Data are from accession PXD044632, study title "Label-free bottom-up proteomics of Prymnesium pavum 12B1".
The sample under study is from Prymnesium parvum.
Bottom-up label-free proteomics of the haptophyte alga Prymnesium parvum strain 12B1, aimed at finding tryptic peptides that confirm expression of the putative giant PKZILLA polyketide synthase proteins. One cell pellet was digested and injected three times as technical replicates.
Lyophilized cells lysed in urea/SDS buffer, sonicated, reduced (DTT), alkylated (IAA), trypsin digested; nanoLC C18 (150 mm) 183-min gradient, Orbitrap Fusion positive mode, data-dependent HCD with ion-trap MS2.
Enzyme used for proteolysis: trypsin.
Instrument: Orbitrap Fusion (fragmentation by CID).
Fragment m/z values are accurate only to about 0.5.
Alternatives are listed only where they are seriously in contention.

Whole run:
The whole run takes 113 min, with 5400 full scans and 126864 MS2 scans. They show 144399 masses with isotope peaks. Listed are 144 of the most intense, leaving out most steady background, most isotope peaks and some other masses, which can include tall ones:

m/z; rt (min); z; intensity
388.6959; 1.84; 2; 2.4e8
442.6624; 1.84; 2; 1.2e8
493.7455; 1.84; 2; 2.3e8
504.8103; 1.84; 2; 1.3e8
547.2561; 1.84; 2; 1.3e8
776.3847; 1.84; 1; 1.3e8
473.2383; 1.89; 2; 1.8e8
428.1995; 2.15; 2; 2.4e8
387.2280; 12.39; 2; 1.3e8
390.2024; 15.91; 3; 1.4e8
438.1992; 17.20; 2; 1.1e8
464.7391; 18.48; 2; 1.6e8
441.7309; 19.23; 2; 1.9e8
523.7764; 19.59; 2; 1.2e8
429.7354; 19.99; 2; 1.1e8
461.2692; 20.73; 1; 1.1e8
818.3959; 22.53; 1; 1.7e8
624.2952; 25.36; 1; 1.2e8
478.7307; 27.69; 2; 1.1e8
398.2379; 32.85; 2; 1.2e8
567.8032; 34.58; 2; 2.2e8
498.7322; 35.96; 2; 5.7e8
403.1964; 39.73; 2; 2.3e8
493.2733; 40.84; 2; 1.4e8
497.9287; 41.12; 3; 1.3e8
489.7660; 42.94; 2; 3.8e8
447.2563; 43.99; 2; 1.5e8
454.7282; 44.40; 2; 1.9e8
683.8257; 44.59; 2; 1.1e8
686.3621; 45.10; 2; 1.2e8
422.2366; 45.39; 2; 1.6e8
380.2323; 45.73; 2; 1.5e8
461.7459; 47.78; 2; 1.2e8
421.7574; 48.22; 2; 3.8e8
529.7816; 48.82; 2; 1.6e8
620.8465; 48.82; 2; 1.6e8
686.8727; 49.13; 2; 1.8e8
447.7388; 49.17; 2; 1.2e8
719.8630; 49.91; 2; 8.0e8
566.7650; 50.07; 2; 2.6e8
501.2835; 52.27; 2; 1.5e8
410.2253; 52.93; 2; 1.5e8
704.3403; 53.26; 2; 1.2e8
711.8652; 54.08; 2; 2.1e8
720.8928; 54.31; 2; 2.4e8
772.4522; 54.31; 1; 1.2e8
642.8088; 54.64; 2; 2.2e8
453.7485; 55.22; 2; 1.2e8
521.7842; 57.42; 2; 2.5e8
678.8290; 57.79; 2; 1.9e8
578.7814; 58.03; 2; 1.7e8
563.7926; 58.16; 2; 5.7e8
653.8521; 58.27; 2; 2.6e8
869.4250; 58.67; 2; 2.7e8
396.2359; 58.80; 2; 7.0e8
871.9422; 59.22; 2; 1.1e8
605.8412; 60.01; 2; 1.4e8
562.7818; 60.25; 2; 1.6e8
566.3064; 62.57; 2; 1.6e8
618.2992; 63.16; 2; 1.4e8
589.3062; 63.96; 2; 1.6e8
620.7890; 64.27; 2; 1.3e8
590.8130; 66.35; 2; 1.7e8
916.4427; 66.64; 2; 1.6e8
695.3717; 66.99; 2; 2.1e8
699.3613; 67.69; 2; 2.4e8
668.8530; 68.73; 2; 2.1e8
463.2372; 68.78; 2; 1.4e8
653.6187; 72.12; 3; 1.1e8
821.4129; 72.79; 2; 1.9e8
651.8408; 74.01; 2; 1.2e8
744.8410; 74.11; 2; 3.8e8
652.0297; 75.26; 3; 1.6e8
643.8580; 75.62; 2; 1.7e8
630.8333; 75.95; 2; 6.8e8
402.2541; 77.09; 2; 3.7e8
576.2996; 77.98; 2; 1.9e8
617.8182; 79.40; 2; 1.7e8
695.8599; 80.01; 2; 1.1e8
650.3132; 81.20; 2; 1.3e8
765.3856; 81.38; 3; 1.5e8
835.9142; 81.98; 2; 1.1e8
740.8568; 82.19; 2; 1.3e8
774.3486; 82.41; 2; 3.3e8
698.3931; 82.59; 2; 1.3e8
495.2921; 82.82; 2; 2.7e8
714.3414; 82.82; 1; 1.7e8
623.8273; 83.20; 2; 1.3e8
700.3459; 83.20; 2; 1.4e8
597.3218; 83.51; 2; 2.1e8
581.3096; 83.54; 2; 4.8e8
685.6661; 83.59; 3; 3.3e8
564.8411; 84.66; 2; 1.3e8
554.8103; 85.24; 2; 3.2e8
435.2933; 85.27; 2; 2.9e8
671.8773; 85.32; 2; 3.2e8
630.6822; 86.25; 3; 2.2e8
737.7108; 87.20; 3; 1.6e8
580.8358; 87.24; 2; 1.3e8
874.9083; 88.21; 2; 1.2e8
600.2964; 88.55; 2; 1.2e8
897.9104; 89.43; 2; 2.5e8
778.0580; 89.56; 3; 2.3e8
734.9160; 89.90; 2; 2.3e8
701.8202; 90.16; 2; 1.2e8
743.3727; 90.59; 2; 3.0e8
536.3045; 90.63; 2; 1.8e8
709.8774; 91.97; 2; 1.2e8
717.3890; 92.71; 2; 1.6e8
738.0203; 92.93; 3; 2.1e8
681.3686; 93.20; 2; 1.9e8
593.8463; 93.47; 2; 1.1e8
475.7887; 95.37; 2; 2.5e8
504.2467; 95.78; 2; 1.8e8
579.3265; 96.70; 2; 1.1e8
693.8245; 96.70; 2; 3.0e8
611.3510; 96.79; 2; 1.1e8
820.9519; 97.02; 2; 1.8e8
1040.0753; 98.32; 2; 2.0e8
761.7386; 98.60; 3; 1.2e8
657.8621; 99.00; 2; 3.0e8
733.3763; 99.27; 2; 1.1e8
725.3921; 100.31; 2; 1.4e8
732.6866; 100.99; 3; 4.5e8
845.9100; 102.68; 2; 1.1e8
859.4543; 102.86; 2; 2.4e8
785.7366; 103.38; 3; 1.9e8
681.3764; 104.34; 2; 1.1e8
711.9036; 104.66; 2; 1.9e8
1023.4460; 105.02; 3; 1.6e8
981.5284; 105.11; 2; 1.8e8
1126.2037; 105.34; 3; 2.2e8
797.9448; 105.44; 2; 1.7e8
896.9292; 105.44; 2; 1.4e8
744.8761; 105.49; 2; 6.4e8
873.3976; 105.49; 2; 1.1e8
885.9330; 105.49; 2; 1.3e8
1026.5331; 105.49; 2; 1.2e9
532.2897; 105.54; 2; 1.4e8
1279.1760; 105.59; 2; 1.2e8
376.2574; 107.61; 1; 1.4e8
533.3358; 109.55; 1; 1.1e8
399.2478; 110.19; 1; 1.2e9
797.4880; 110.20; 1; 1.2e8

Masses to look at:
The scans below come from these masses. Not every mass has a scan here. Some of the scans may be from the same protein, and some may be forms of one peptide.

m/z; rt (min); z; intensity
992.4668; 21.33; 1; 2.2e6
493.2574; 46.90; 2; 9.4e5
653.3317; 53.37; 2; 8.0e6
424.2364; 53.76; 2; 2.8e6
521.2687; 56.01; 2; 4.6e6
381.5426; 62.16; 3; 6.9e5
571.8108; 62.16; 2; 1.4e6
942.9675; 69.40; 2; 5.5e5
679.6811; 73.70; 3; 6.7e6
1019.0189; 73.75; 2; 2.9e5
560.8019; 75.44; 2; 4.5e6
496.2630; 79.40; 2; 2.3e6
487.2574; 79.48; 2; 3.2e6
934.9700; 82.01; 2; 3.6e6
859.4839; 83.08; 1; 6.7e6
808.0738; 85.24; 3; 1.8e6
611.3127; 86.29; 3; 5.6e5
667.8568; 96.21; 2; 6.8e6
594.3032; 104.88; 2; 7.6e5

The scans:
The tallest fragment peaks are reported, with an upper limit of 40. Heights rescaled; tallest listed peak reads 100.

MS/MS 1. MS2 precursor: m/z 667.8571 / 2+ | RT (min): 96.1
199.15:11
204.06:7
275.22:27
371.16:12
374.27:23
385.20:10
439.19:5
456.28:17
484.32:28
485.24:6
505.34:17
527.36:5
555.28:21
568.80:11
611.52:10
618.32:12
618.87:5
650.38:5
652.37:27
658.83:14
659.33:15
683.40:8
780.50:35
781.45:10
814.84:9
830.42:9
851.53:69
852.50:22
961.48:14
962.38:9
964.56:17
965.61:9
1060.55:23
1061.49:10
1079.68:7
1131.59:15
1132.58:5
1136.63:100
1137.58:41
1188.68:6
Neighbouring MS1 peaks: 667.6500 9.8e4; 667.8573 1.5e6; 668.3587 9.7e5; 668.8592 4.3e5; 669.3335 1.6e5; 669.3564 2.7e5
Labelled peaks: 204.06 (y2 +GK), 275.22 (y3 +A), 374.27 (y4 +V), 505.34 (y5 +M), 652.37 (y6 +F), 780.50 (y7 +Q), 851.53 (y8 +A), 964.56 (y9 +L), 1079.68 (y10 +D), 1136.63 (y11 +G), 568.80 (y11 2+), 618.32 (y12 2+ +V), 199.15 (b2 +VV), 371.16 (b4 +GD), 484.32 (b5 +L), 555.28 (b6 +A), 683.40 (b7 +Q), 830.42 (b8 +F), 961.48 (b9 +M), 1060.55 (b10 +V), 1131.59 (b11 +A), 1188.68 (b12 +G), 456.28 (a5), 527.36 (a6), 658.83 (precursor-H2O 2+), 485.24 (b5 isotope), 781.45 (y7 isotope), 852.50 (y8 isotope), 962.38 (b9 isotope), 965.61 (y9 isotope), 1061.49 (b10 isotope), 1132.58 (b11 isotope), 1137.58 (y11 isotope)
Candidate: VVGDLAQFMVAGK
ID confidence: 0.99

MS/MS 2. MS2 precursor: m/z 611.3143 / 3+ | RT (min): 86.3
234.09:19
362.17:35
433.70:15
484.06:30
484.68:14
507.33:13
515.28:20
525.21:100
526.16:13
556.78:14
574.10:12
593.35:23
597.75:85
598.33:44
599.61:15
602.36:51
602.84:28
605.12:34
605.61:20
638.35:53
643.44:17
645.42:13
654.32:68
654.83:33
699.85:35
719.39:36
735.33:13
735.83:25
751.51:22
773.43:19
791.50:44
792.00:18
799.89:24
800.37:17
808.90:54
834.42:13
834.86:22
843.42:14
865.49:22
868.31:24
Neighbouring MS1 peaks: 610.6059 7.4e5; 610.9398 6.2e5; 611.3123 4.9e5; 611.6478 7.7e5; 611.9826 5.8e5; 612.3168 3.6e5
Labelled peaks: 234.09 (y2 +SK), 362.17 (y3 +Q), 525.21 (y4 +Y), 638.35 (y5 +L), 751.51 (y6 +L), 865.49 (y7 +N), 719.39 (b7), 433.70 (b8 2+ +F), 484.68 (b9 2+ +T), 597.75 (b11 2+ +NL), 654.32 (b12 2+ +L), 735.83 (b13 2+ +Y), 799.89 (b14 2+ +Q), 843.42 (b15 2+ +S), 507.33 (y4-H2O), 645.42 (b12-H2O 2+), 834.42 (b15-H2O 2+), 605.61 (precursor-H2O 3+), 526.16 (y4 isotope)
Candidate: HEIPGGQFTNLLYQSK
ID confidence: 0.99

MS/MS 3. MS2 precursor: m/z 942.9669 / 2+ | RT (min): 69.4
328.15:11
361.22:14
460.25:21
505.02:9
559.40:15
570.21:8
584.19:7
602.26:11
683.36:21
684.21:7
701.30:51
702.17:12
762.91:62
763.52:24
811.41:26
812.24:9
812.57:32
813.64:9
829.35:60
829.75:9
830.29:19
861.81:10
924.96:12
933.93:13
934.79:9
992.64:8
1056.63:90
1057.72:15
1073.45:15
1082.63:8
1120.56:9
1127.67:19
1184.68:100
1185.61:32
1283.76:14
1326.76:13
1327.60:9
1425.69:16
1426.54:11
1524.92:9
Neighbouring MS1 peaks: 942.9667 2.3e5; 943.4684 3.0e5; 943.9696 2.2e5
Labelled peaks: 460.25 (y4), 559.40 (y5 +V), 812.57 (y8 +PGV), 1056.63 (y10 +PM[+15.9949]), 1127.67 (y11 +A), 1184.68 (y12 +G), 1283.76 (y13 +V), 1524.92 (y16 +PGS), 762.91 (y16 2+), 602.26 (b7), 701.30 (b8 +V), 829.35 (b10 +GA), 1073.45 (b12 +PM[+15.9949]), 1326.76 (b15 +PGV), 1425.69 (b16 +V), 584.19 (b7-H2O), 683.36 (b8-H2O), 811.41 (b10-H2O), 361.22 (b4 or y3), 933.93 (precursor-H2O 2+), 684.21 (b8-H2O isotope), 702.17 (b8 isotope), 812.24 (b10-H2O isotope), 813.64 (y8 isotope), 1057.72 (y10 isotope), 1185.61 (y12 isotope), 1327.60 (b15 isotope), 1426.54 (b16 isotope)
Candidate: ASSDPGSVGAPM[+15.9949]PGVVVDVK
ID confidence: 0.90

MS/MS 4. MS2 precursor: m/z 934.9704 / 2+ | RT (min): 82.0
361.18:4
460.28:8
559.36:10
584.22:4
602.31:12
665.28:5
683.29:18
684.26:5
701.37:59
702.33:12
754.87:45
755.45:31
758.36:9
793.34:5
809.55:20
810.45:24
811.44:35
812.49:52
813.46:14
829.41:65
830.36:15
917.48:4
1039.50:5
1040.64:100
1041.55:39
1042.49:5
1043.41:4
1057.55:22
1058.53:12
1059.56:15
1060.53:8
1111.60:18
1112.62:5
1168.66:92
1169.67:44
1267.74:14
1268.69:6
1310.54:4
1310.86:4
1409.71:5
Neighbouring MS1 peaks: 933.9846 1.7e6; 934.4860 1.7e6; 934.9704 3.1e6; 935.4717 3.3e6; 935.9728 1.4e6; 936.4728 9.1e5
Compared with scan 3, the neutral mass is about 15.99 Da lighter. Recurring here: scan 3's b7, b8, b10, y4, y5 and y8. Moved by the same mass: scan 3's b12 to 1057.55, b15 to 1310.54, b16 to 1409.71, y10 to 1040.64, y11 to 1111.60.
Labelled peaks: 460.28 (y4), 559.36 (y5 +V), 812.49 (y8 +PGV), 1040.64 (y10 +PM), 1111.60 (y11 +A), 1168.66 (y12 +G), 1267.74 (y13 +V), 754.87 (y16 2+ +PGS), 602.31 (b7), 701.37 (b8 +V), 758.36 (b9 +G), 829.41 (b10 +A), 1057.55 (b12 +PM), 1310.54 (b15 +PGV), 1409.71 (b16 +V), 584.22 (b7-H2O), 683.29 (b8-H2O), 811.44 (b10-H2O), 1039.50 (b12-H2O), 684.26 (b8-H2O isotope), 702.33 (b8 isotope), 813.46 (y8 isotope), 830.36 (b10 isotope), 1041.55 (y10 isotope), 1058.53 (b12 isotope), 1112.62 (y11 isotope), 1169.67 (y12 isotope), 1268.69 (y13 isotope)
Candidate: ASSDPGSVGAPMPGVVVDVK
ID confidence: 0.90

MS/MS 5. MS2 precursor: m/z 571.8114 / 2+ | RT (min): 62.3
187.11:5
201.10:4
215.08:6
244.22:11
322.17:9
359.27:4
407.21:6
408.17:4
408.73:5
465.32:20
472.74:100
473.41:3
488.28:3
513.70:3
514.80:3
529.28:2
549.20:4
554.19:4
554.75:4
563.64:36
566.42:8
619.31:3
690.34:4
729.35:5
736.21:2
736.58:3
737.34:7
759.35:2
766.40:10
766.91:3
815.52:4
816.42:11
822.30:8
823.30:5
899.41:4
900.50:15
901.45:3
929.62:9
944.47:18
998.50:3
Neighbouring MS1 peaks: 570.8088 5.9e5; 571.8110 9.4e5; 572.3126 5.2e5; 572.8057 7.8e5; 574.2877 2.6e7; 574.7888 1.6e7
Labelled peaks: 244.22 (y2 +PK), 407.21 (y3 +Y), 815.52 (y7), 215.08 (b2 +DV), 899.41 (b8), 187.11 (a2), 563.64 (precursor-NH3 2+)
Candidate: DVLSHALYPK
ID confidence: 0.90

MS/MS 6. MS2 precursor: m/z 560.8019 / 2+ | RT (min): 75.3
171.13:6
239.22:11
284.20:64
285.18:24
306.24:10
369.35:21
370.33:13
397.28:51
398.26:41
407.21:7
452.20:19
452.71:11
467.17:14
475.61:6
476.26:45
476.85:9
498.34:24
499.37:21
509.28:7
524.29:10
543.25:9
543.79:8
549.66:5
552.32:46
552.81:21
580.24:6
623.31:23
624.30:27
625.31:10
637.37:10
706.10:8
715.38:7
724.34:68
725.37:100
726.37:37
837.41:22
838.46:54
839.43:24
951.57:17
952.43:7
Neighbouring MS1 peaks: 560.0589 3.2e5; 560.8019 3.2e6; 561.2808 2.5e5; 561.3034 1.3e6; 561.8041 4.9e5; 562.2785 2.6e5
Labelled peaks: 306.24 (y2 +MR), 407.21 (y3 +T), 623.31 (y5 +DT), 724.34 (y6 +T), 837.41 (y7 +I), 475.61 (y8 2+ +L), 171.13 (b2 +GL), 284.20 (b3 +L), 397.28 (b4 +I), 498.34 (b5 +T), 369.35 (a4)
Candidate: GLLITDTTMR
ID confidence: 0.99

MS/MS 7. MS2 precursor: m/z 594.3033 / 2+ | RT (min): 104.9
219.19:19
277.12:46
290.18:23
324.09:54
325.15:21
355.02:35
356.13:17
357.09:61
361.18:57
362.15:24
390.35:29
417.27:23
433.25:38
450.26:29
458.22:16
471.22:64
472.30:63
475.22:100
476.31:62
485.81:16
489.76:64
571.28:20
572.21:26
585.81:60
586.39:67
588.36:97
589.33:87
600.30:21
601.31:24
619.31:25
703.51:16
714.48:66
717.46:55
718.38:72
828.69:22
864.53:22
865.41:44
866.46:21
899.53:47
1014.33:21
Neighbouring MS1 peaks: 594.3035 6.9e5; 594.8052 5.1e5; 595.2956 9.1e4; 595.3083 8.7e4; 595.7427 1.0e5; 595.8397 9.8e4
Labelled peaks: 361.18 (y3 +GER), 475.22 (y4 +N), 588.36 (y5 +L), 717.46 (y6 +E), 864.53 (y7 +F), 324.09 (b3 +[-17.0265]-QVI), 471.22 (b4 +F), 600.30 (b5 +E), 458.22 (y4-NH3), 571.28 (y5-NH3)
Candidate: [-17.0265]-QVIFELNGER
ID confidence: 0.99

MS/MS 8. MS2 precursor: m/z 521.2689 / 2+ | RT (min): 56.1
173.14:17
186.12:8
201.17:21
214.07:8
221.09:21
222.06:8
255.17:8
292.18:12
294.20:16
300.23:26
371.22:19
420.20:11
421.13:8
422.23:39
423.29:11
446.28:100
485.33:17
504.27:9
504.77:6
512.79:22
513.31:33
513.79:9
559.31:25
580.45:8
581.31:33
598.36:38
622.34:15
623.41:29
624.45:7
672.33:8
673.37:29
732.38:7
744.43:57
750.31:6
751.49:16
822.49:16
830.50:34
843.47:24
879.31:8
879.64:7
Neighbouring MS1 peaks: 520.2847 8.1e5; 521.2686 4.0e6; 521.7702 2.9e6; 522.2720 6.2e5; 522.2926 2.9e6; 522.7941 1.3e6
Labelled peaks: 294.20 (y2 +FK), 422.23 (y3 +Q), 622.34 (y5 +SI), 750.31 (y6 +Q), 221.09 (b2 +YG), 292.18 (b3 +A), 420.20 (b4 +Q), 732.38 (y6-H2O), 423.29 (y3 isotope)
Candidate: YGAQSIQFK
ID confidence: 0.90

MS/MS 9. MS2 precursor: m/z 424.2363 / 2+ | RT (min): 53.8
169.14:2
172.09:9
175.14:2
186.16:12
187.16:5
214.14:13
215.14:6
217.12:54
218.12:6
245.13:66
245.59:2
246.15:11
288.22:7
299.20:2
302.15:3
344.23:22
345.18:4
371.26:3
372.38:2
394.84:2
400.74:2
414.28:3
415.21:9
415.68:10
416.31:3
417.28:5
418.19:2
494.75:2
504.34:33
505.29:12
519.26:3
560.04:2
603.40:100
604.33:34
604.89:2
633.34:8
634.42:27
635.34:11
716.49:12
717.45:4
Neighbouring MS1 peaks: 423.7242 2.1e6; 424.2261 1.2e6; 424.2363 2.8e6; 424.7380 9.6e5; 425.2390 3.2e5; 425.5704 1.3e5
Labelled peaks: 175.14 (y1 +R), 288.22 (y2 +I), 417.28 (y3 +E), 504.34 (y4 +S), 603.40 (y5 +V), 302.15 (y5 2+), 716.49 (y6 +L), 245.13 (b2 +ML), 344.23 (b3 +V), 414.28 (b4-NH3), 217.12 (a2), 415.21 (precursor-H2O 2+), 418.19 (y3 isotope), 505.29 (y4 isotope), 604.33 (y5 isotope), 717.45 (y6 isotope)
Candidate: MLVSEIR
ID confidence: 0.98

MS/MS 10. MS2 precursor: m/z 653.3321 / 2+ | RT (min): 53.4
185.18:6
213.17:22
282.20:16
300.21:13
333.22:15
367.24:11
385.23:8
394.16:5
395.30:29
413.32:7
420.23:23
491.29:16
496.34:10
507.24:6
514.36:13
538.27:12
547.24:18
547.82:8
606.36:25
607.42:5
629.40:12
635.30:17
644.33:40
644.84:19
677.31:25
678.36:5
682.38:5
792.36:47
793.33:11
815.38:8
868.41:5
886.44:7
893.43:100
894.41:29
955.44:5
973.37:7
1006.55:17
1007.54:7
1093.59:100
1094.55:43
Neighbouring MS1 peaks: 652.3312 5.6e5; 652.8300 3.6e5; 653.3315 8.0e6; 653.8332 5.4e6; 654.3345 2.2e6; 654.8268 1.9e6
Labelled peaks: 333.22 (y3 +GTR), 420.23 (y4 +S), 491.29 (y5 +A), 606.36 (y6 +D), 677.31 (y7 +A), 792.36 (y8 +D), 893.43 (y9 +T), 1006.55 (y10 +I), 1093.59 (y11 +S), 547.24 (y11 2+), 213.17 (b2 +LV), 300.21 (b3 +S), 413.32 (b4 +I), 514.36 (b5 +T), 629.40 (b6 +D), 815.38 (b8 +AD), 886.44 (b9 +A), 973.37 (b10 +S), 538.27 (y11-H2O 2+), 282.20 (b3-H2O), 395.30 (b4-H2O), 496.34 (b5-H2O), 682.38 (b7-H2O), 868.41 (b9-H2O), 955.44 (b10-H2O), 185.18 (a2), 385.23 (a4), 644.33 (precursor-H2O 2+), 607.42 (y6 isotope), 678.36 (y7 isotope), 793.33 (y8 isotope), 894.41 (y9 isotope), 1007.54 (y10 isotope), 1094.55 (y11 isotope)
Candidate: LVSITDADASGTR
ID confidence: 0.99

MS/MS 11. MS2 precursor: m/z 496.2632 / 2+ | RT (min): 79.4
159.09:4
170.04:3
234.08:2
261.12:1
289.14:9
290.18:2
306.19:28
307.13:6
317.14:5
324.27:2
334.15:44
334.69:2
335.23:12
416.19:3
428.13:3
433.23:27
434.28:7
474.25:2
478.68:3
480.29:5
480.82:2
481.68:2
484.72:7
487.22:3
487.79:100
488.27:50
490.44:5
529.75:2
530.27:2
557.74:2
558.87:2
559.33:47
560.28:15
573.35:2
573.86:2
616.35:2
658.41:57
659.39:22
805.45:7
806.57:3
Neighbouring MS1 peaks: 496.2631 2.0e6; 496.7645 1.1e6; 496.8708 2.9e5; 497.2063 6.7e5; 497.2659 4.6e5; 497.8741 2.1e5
Labelled peaks: 559.33 (y5), 658.41 (y6 +V), 805.45 (y7 +F), 334.15 (b2 +WF), 433.23 (b3 +V), 530.27 (b4 +P), 317.14 (b2-NH3), 416.19 (b3-NH3), 306.19 (a2), 487.22 (precursor-H2O 2+), 434.28 (b3 isotope), 560.28 (y5 isotope), 659.39 (y6 isotope), 806.57 (y7 isotope)
Candidate: WFVPVTDK
ID confidence: 0.99

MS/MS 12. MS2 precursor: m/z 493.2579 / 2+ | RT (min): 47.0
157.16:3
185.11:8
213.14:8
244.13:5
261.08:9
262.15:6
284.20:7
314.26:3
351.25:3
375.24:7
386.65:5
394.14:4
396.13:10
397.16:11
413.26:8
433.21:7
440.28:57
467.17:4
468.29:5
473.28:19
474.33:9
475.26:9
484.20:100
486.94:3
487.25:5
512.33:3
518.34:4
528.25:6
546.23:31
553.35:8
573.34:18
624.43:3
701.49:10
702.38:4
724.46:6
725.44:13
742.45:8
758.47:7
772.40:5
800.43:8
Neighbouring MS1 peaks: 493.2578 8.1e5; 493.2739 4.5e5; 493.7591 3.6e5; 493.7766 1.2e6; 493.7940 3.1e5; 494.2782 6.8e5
Labelled peaks: 440.28 (y4), 553.35 (y5 +I), 624.43 (y6 +A), 725.44 (y7 +T), 261.08 (b2 +ME), 433.21 (b4 +TA), 546.23 (b5 +I), 157.16 (y1-H2O), 528.25 (b5-H2O), 518.34 (a5), 484.20 (precursor-H2O 2+)
Candidate: METAIPAPR
ID confidence: 0.99

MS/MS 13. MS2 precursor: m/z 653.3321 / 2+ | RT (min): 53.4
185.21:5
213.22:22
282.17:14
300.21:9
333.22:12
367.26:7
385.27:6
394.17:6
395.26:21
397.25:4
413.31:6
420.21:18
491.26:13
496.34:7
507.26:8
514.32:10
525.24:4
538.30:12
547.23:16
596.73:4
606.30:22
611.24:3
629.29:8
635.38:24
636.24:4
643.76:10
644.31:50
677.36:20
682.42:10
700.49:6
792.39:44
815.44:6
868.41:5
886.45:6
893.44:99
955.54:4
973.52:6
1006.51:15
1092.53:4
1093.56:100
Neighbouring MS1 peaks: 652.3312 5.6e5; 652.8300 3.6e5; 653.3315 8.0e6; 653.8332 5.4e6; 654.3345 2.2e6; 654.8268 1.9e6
The same precursor as scan 10 and at about the same time. Shared peaks include that scan's y5, y6, y7, y8, y9, y10, y11 and y11 2+.
Labelled peaks: 333.22 (y3 +GTR), 420.21 (y4 +S), 491.26 (y5 +A), 606.30 (y6 +D), 677.36 (y7 +A), 792.39 (y8 +D), 893.44 (y9 +T), 1006.51 (y10 +I), 1093.56 (y11 +S), 547.23 (y11 2+), 596.73 (y12 2+ +V), 213.22 (b2 +LV), 300.21 (b3 +S), 413.31 (b4 +I), 514.32 (b5 +T), 629.29 (b6 +D), 700.49 (b7 +A), 815.44 (b8 +D), 886.45 (b9 +A), 973.52 (b10 +S), 538.30 (y11-H2O 2+), 282.17 (b3-H2O), 395.26 (b4-H2O), 496.34 (b5-H2O), 611.24 (b6-H2O), 682.42 (b7-H2O), 868.41 (b9-H2O), 955.54 (b10-H2O), 185.21 (a2), 385.27 (a4), 644.31 (precursor-H2O 2+)
Candidate: LVSITDADASGTR
ID confidence: 0.99

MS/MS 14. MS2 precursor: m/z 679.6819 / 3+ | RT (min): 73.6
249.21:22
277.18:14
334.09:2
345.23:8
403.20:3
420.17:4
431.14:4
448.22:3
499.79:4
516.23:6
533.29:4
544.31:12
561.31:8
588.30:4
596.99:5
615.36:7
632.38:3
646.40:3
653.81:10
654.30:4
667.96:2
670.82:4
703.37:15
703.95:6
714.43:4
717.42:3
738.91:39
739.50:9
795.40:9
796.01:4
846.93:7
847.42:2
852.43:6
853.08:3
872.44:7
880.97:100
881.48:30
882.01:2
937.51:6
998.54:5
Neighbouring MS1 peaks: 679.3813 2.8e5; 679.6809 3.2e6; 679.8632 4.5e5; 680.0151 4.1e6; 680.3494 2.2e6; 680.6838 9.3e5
Labelled peaks: 345.23 (y3 +PTK), 588.30 (y6 +GAD), 998.54 (y10), 499.79 (y10 2+), 596.99 (y12 2+ +GH), 653.81 (y13 2+ +N), 738.91 (y15 2+ +AV), 795.40 (y16 2+ +L), 852.43 (y17 2+ +N), 880.97 (y18 2+ +G), 277.18 (b2 +YL), 334.09 (b3 +G), 448.22 (b4 +N), 561.31 (b5 +L), 632.38 (b6 +A), 846.93 (b17 2+), 431.14 (b4-NH3), 544.31 (b5-NH3), 615.36 (b6-NH3), 714.43 (b7-NH3), 249.21 (a2), 703.37 (y14 2+ or a7)
Candidate: YLGNLAVNGHPAELGADPTK
ID confidence: 0.99

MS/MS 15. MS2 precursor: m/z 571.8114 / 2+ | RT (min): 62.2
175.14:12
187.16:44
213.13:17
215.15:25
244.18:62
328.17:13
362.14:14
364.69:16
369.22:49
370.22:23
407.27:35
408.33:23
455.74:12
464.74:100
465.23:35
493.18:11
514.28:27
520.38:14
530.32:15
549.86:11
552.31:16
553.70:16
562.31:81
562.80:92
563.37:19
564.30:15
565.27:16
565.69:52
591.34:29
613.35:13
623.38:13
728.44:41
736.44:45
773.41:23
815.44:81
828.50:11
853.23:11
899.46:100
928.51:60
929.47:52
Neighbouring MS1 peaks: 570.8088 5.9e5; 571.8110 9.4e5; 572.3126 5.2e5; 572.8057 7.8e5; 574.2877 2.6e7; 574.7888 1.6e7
Same precursor as scan 5 and at about the same time. The peaks in common include scan 5's b2, b8, y2, y3 and y7.
Labelled peaks: 244.18 (y2 +PK), 407.27 (y3 +Y), 520.38 (y4 +L), 591.34 (y5 +A), 728.44 (y6 +H), 364.69 (y6 2+), 815.44 (y7 +S), 928.51 (y8 +L), 464.74 (y8 2+), 514.28 (y9 2+ +V), 215.15 (b2 +DV), 328.17 (b3 +L), 552.31 (b5 +SH), 623.38 (b6 +A), 736.44 (b7 +L), 899.46 (b8 +Y), 187.16 (a2), 562.80 (precursor-H2O 2+)
Candidate: DVLSHALYPK
ID confidence: 0.99

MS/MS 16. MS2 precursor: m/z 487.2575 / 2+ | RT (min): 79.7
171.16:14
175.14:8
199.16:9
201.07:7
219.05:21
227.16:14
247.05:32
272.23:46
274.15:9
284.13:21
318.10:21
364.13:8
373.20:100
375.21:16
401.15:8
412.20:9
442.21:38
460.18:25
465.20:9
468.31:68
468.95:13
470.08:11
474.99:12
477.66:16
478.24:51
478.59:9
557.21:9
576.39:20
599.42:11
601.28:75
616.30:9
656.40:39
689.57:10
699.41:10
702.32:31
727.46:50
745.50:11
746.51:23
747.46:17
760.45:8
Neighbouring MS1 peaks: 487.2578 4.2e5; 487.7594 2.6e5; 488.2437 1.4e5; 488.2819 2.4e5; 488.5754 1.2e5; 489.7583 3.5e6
Labelled peaks: 175.14 (y1 +R), 272.23 (y2 +P), 373.20 (y3 +T), 599.42 (y5 +LL), 656.40 (y6 +G), 727.46 (y7 +A), 247.05 (b2 +DM), 318.10 (b3 +A), 375.21 (b4 +G), 601.28 (b6 +LL), 702.32 (b7 +T), 219.05 (a2), 460.18 (a5), 478.24 (precursor-H2O 2+)
Candidate: DMAGLLTPR
ID confidence: 0.99

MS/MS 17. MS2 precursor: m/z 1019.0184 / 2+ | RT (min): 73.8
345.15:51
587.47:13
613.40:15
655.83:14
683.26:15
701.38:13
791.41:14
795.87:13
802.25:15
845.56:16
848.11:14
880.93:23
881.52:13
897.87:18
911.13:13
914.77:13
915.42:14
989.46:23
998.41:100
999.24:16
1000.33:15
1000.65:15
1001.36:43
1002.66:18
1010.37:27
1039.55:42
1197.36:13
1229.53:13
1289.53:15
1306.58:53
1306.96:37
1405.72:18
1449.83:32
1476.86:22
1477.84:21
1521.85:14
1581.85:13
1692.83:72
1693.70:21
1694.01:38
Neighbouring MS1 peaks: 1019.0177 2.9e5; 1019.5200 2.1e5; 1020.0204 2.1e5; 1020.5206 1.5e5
Same neutral mass as scan 14, at another charge and at about the same time. Shared peaks include scan 14's y3, y10, y16 2+ and y18 2+.
Labelled peaks: 345.15 (y3 +PTK), 701.38 (y7), 998.41 (y10 +PAE), 1306.58 (y13 +NGH), 1405.72 (y14 +V), 1476.86 (y15 +A), 795.87 (y16 2+ +L), 880.93 (y18 2+ +GN), 845.56 (b8), 1039.55 (b10 +GH), 1449.83 (b14), 1692.83 (b17 +GAD), 683.26 (y7-H2O), 1289.53 (y13-NH3), 1010.37 (precursor-H2O 2+), 999.24 (y10 isotope), 1477.84 (y15 isotope), 1693.70 (b17 isotope)
Candidate: YLGNLAVNGHPAELGADPTK
ID confidence: 0.99

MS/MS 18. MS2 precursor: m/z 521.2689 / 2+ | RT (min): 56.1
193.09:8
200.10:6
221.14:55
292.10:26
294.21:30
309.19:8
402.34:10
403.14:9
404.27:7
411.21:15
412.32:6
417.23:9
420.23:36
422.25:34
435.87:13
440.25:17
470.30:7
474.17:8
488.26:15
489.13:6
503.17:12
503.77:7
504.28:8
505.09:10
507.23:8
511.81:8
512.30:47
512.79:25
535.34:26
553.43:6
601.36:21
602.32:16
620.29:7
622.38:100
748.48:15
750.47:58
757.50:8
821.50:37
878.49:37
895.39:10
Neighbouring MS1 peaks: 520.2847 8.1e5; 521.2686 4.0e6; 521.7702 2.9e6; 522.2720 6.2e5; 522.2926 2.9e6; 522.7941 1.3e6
The same precursor as scan 8 and at about the same time. The peaks in common include that scan's b2, b3, b4, y2, y3, y5 and y6.
Labelled peaks: 294.21 (y2 +FK), 422.25 (y3 +Q), 535.34 (y4 +I), 622.38 (y5 +S), 750.47 (y6 +Q), 821.50 (y7 +A), 411.21 (y7 2+), 878.49 (y8 +G), 221.14 (b2 +YG), 292.10 (b3 +A), 420.23 (b4 +Q), 507.23 (b5 +S), 620.29 (b6 +I), 748.48 (b7 +Q), 895.39 (b8 +F), 193.09 (a2), 402.34 (y7-H2O 2+ or b4-H2O), 512.30 (precursor-H2O 2+)
Candidate: YGAQSIQFK
ID confidence: 0.99

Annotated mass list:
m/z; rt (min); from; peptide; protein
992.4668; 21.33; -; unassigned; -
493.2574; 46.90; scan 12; METAIPAPR; pyruvate carboxylase (A0AB34JG84)
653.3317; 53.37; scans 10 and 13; LVSITDADASGTR; pyruvate carboxylase (A0AB34JG84)
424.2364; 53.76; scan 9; MLVSEIR; pyruvate carboxylase (A0AB34JG84)
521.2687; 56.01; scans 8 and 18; YGAQSIQFK; pyruvate carboxylase (A0AB34JG84)
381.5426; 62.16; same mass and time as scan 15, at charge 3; DVLSHALYPK; pyruvate carboxylase (A0AB34JG84)
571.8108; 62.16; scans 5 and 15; DVLSHALYPK; pyruvate carboxylase (A0AB34JG84)
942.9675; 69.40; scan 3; ASSDPGSVGAPM[+15.9949]PGVVVDVK; pyruvate carboxylase (A0AB34JG84)
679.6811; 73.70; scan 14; YLGNLAVNGHPAELGADPTK; pyruvate carboxylase (A0AB34JG84)
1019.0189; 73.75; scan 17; YLGNLAVNGHPAELGADPTK; pyruvate carboxylase (A0AB34JG84)
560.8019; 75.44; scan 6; GLLITDTTMR; pyruvate carboxylase (A0AB34JG84)
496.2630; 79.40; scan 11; WFVPVTDK; pyruvate carboxylase (A0AB34JG84)
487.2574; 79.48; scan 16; DMAGLLTPR; pyruvate carboxylase (A0AB34JG84)
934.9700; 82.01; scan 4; ASSDPGSVGAPMPGVVVDVK; pyruvate carboxylase (A0AB34JG84)
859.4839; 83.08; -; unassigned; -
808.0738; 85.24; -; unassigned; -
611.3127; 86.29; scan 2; HEIPGGQFTNLLYQSK; pyruvate carboxylase (A0AB34JG84)
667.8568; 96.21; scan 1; VVGDLAQFMVAGK; pyruvate carboxylase (A0AB34JG84)
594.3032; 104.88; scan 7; [-17.0265]-QVIFELNGER; pyruvate carboxylase (A0AB34JG84)

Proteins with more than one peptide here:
- Scans 1, 2, 3, 4, 5, 6, 7, 8, 9, 10, 11, 12, 13, 14, 15, 16, 17 and 18: 13 peptides of pyruvate carboxylase (AB1Y20_022075, A0AB34JG84). These scans cover residues 550-569, 617-626, 797-805, 809-815, 917-932, 966-978, 1057-1075, 1122-1152, 1164-1183 and 1204-1212 of its 1240 residues.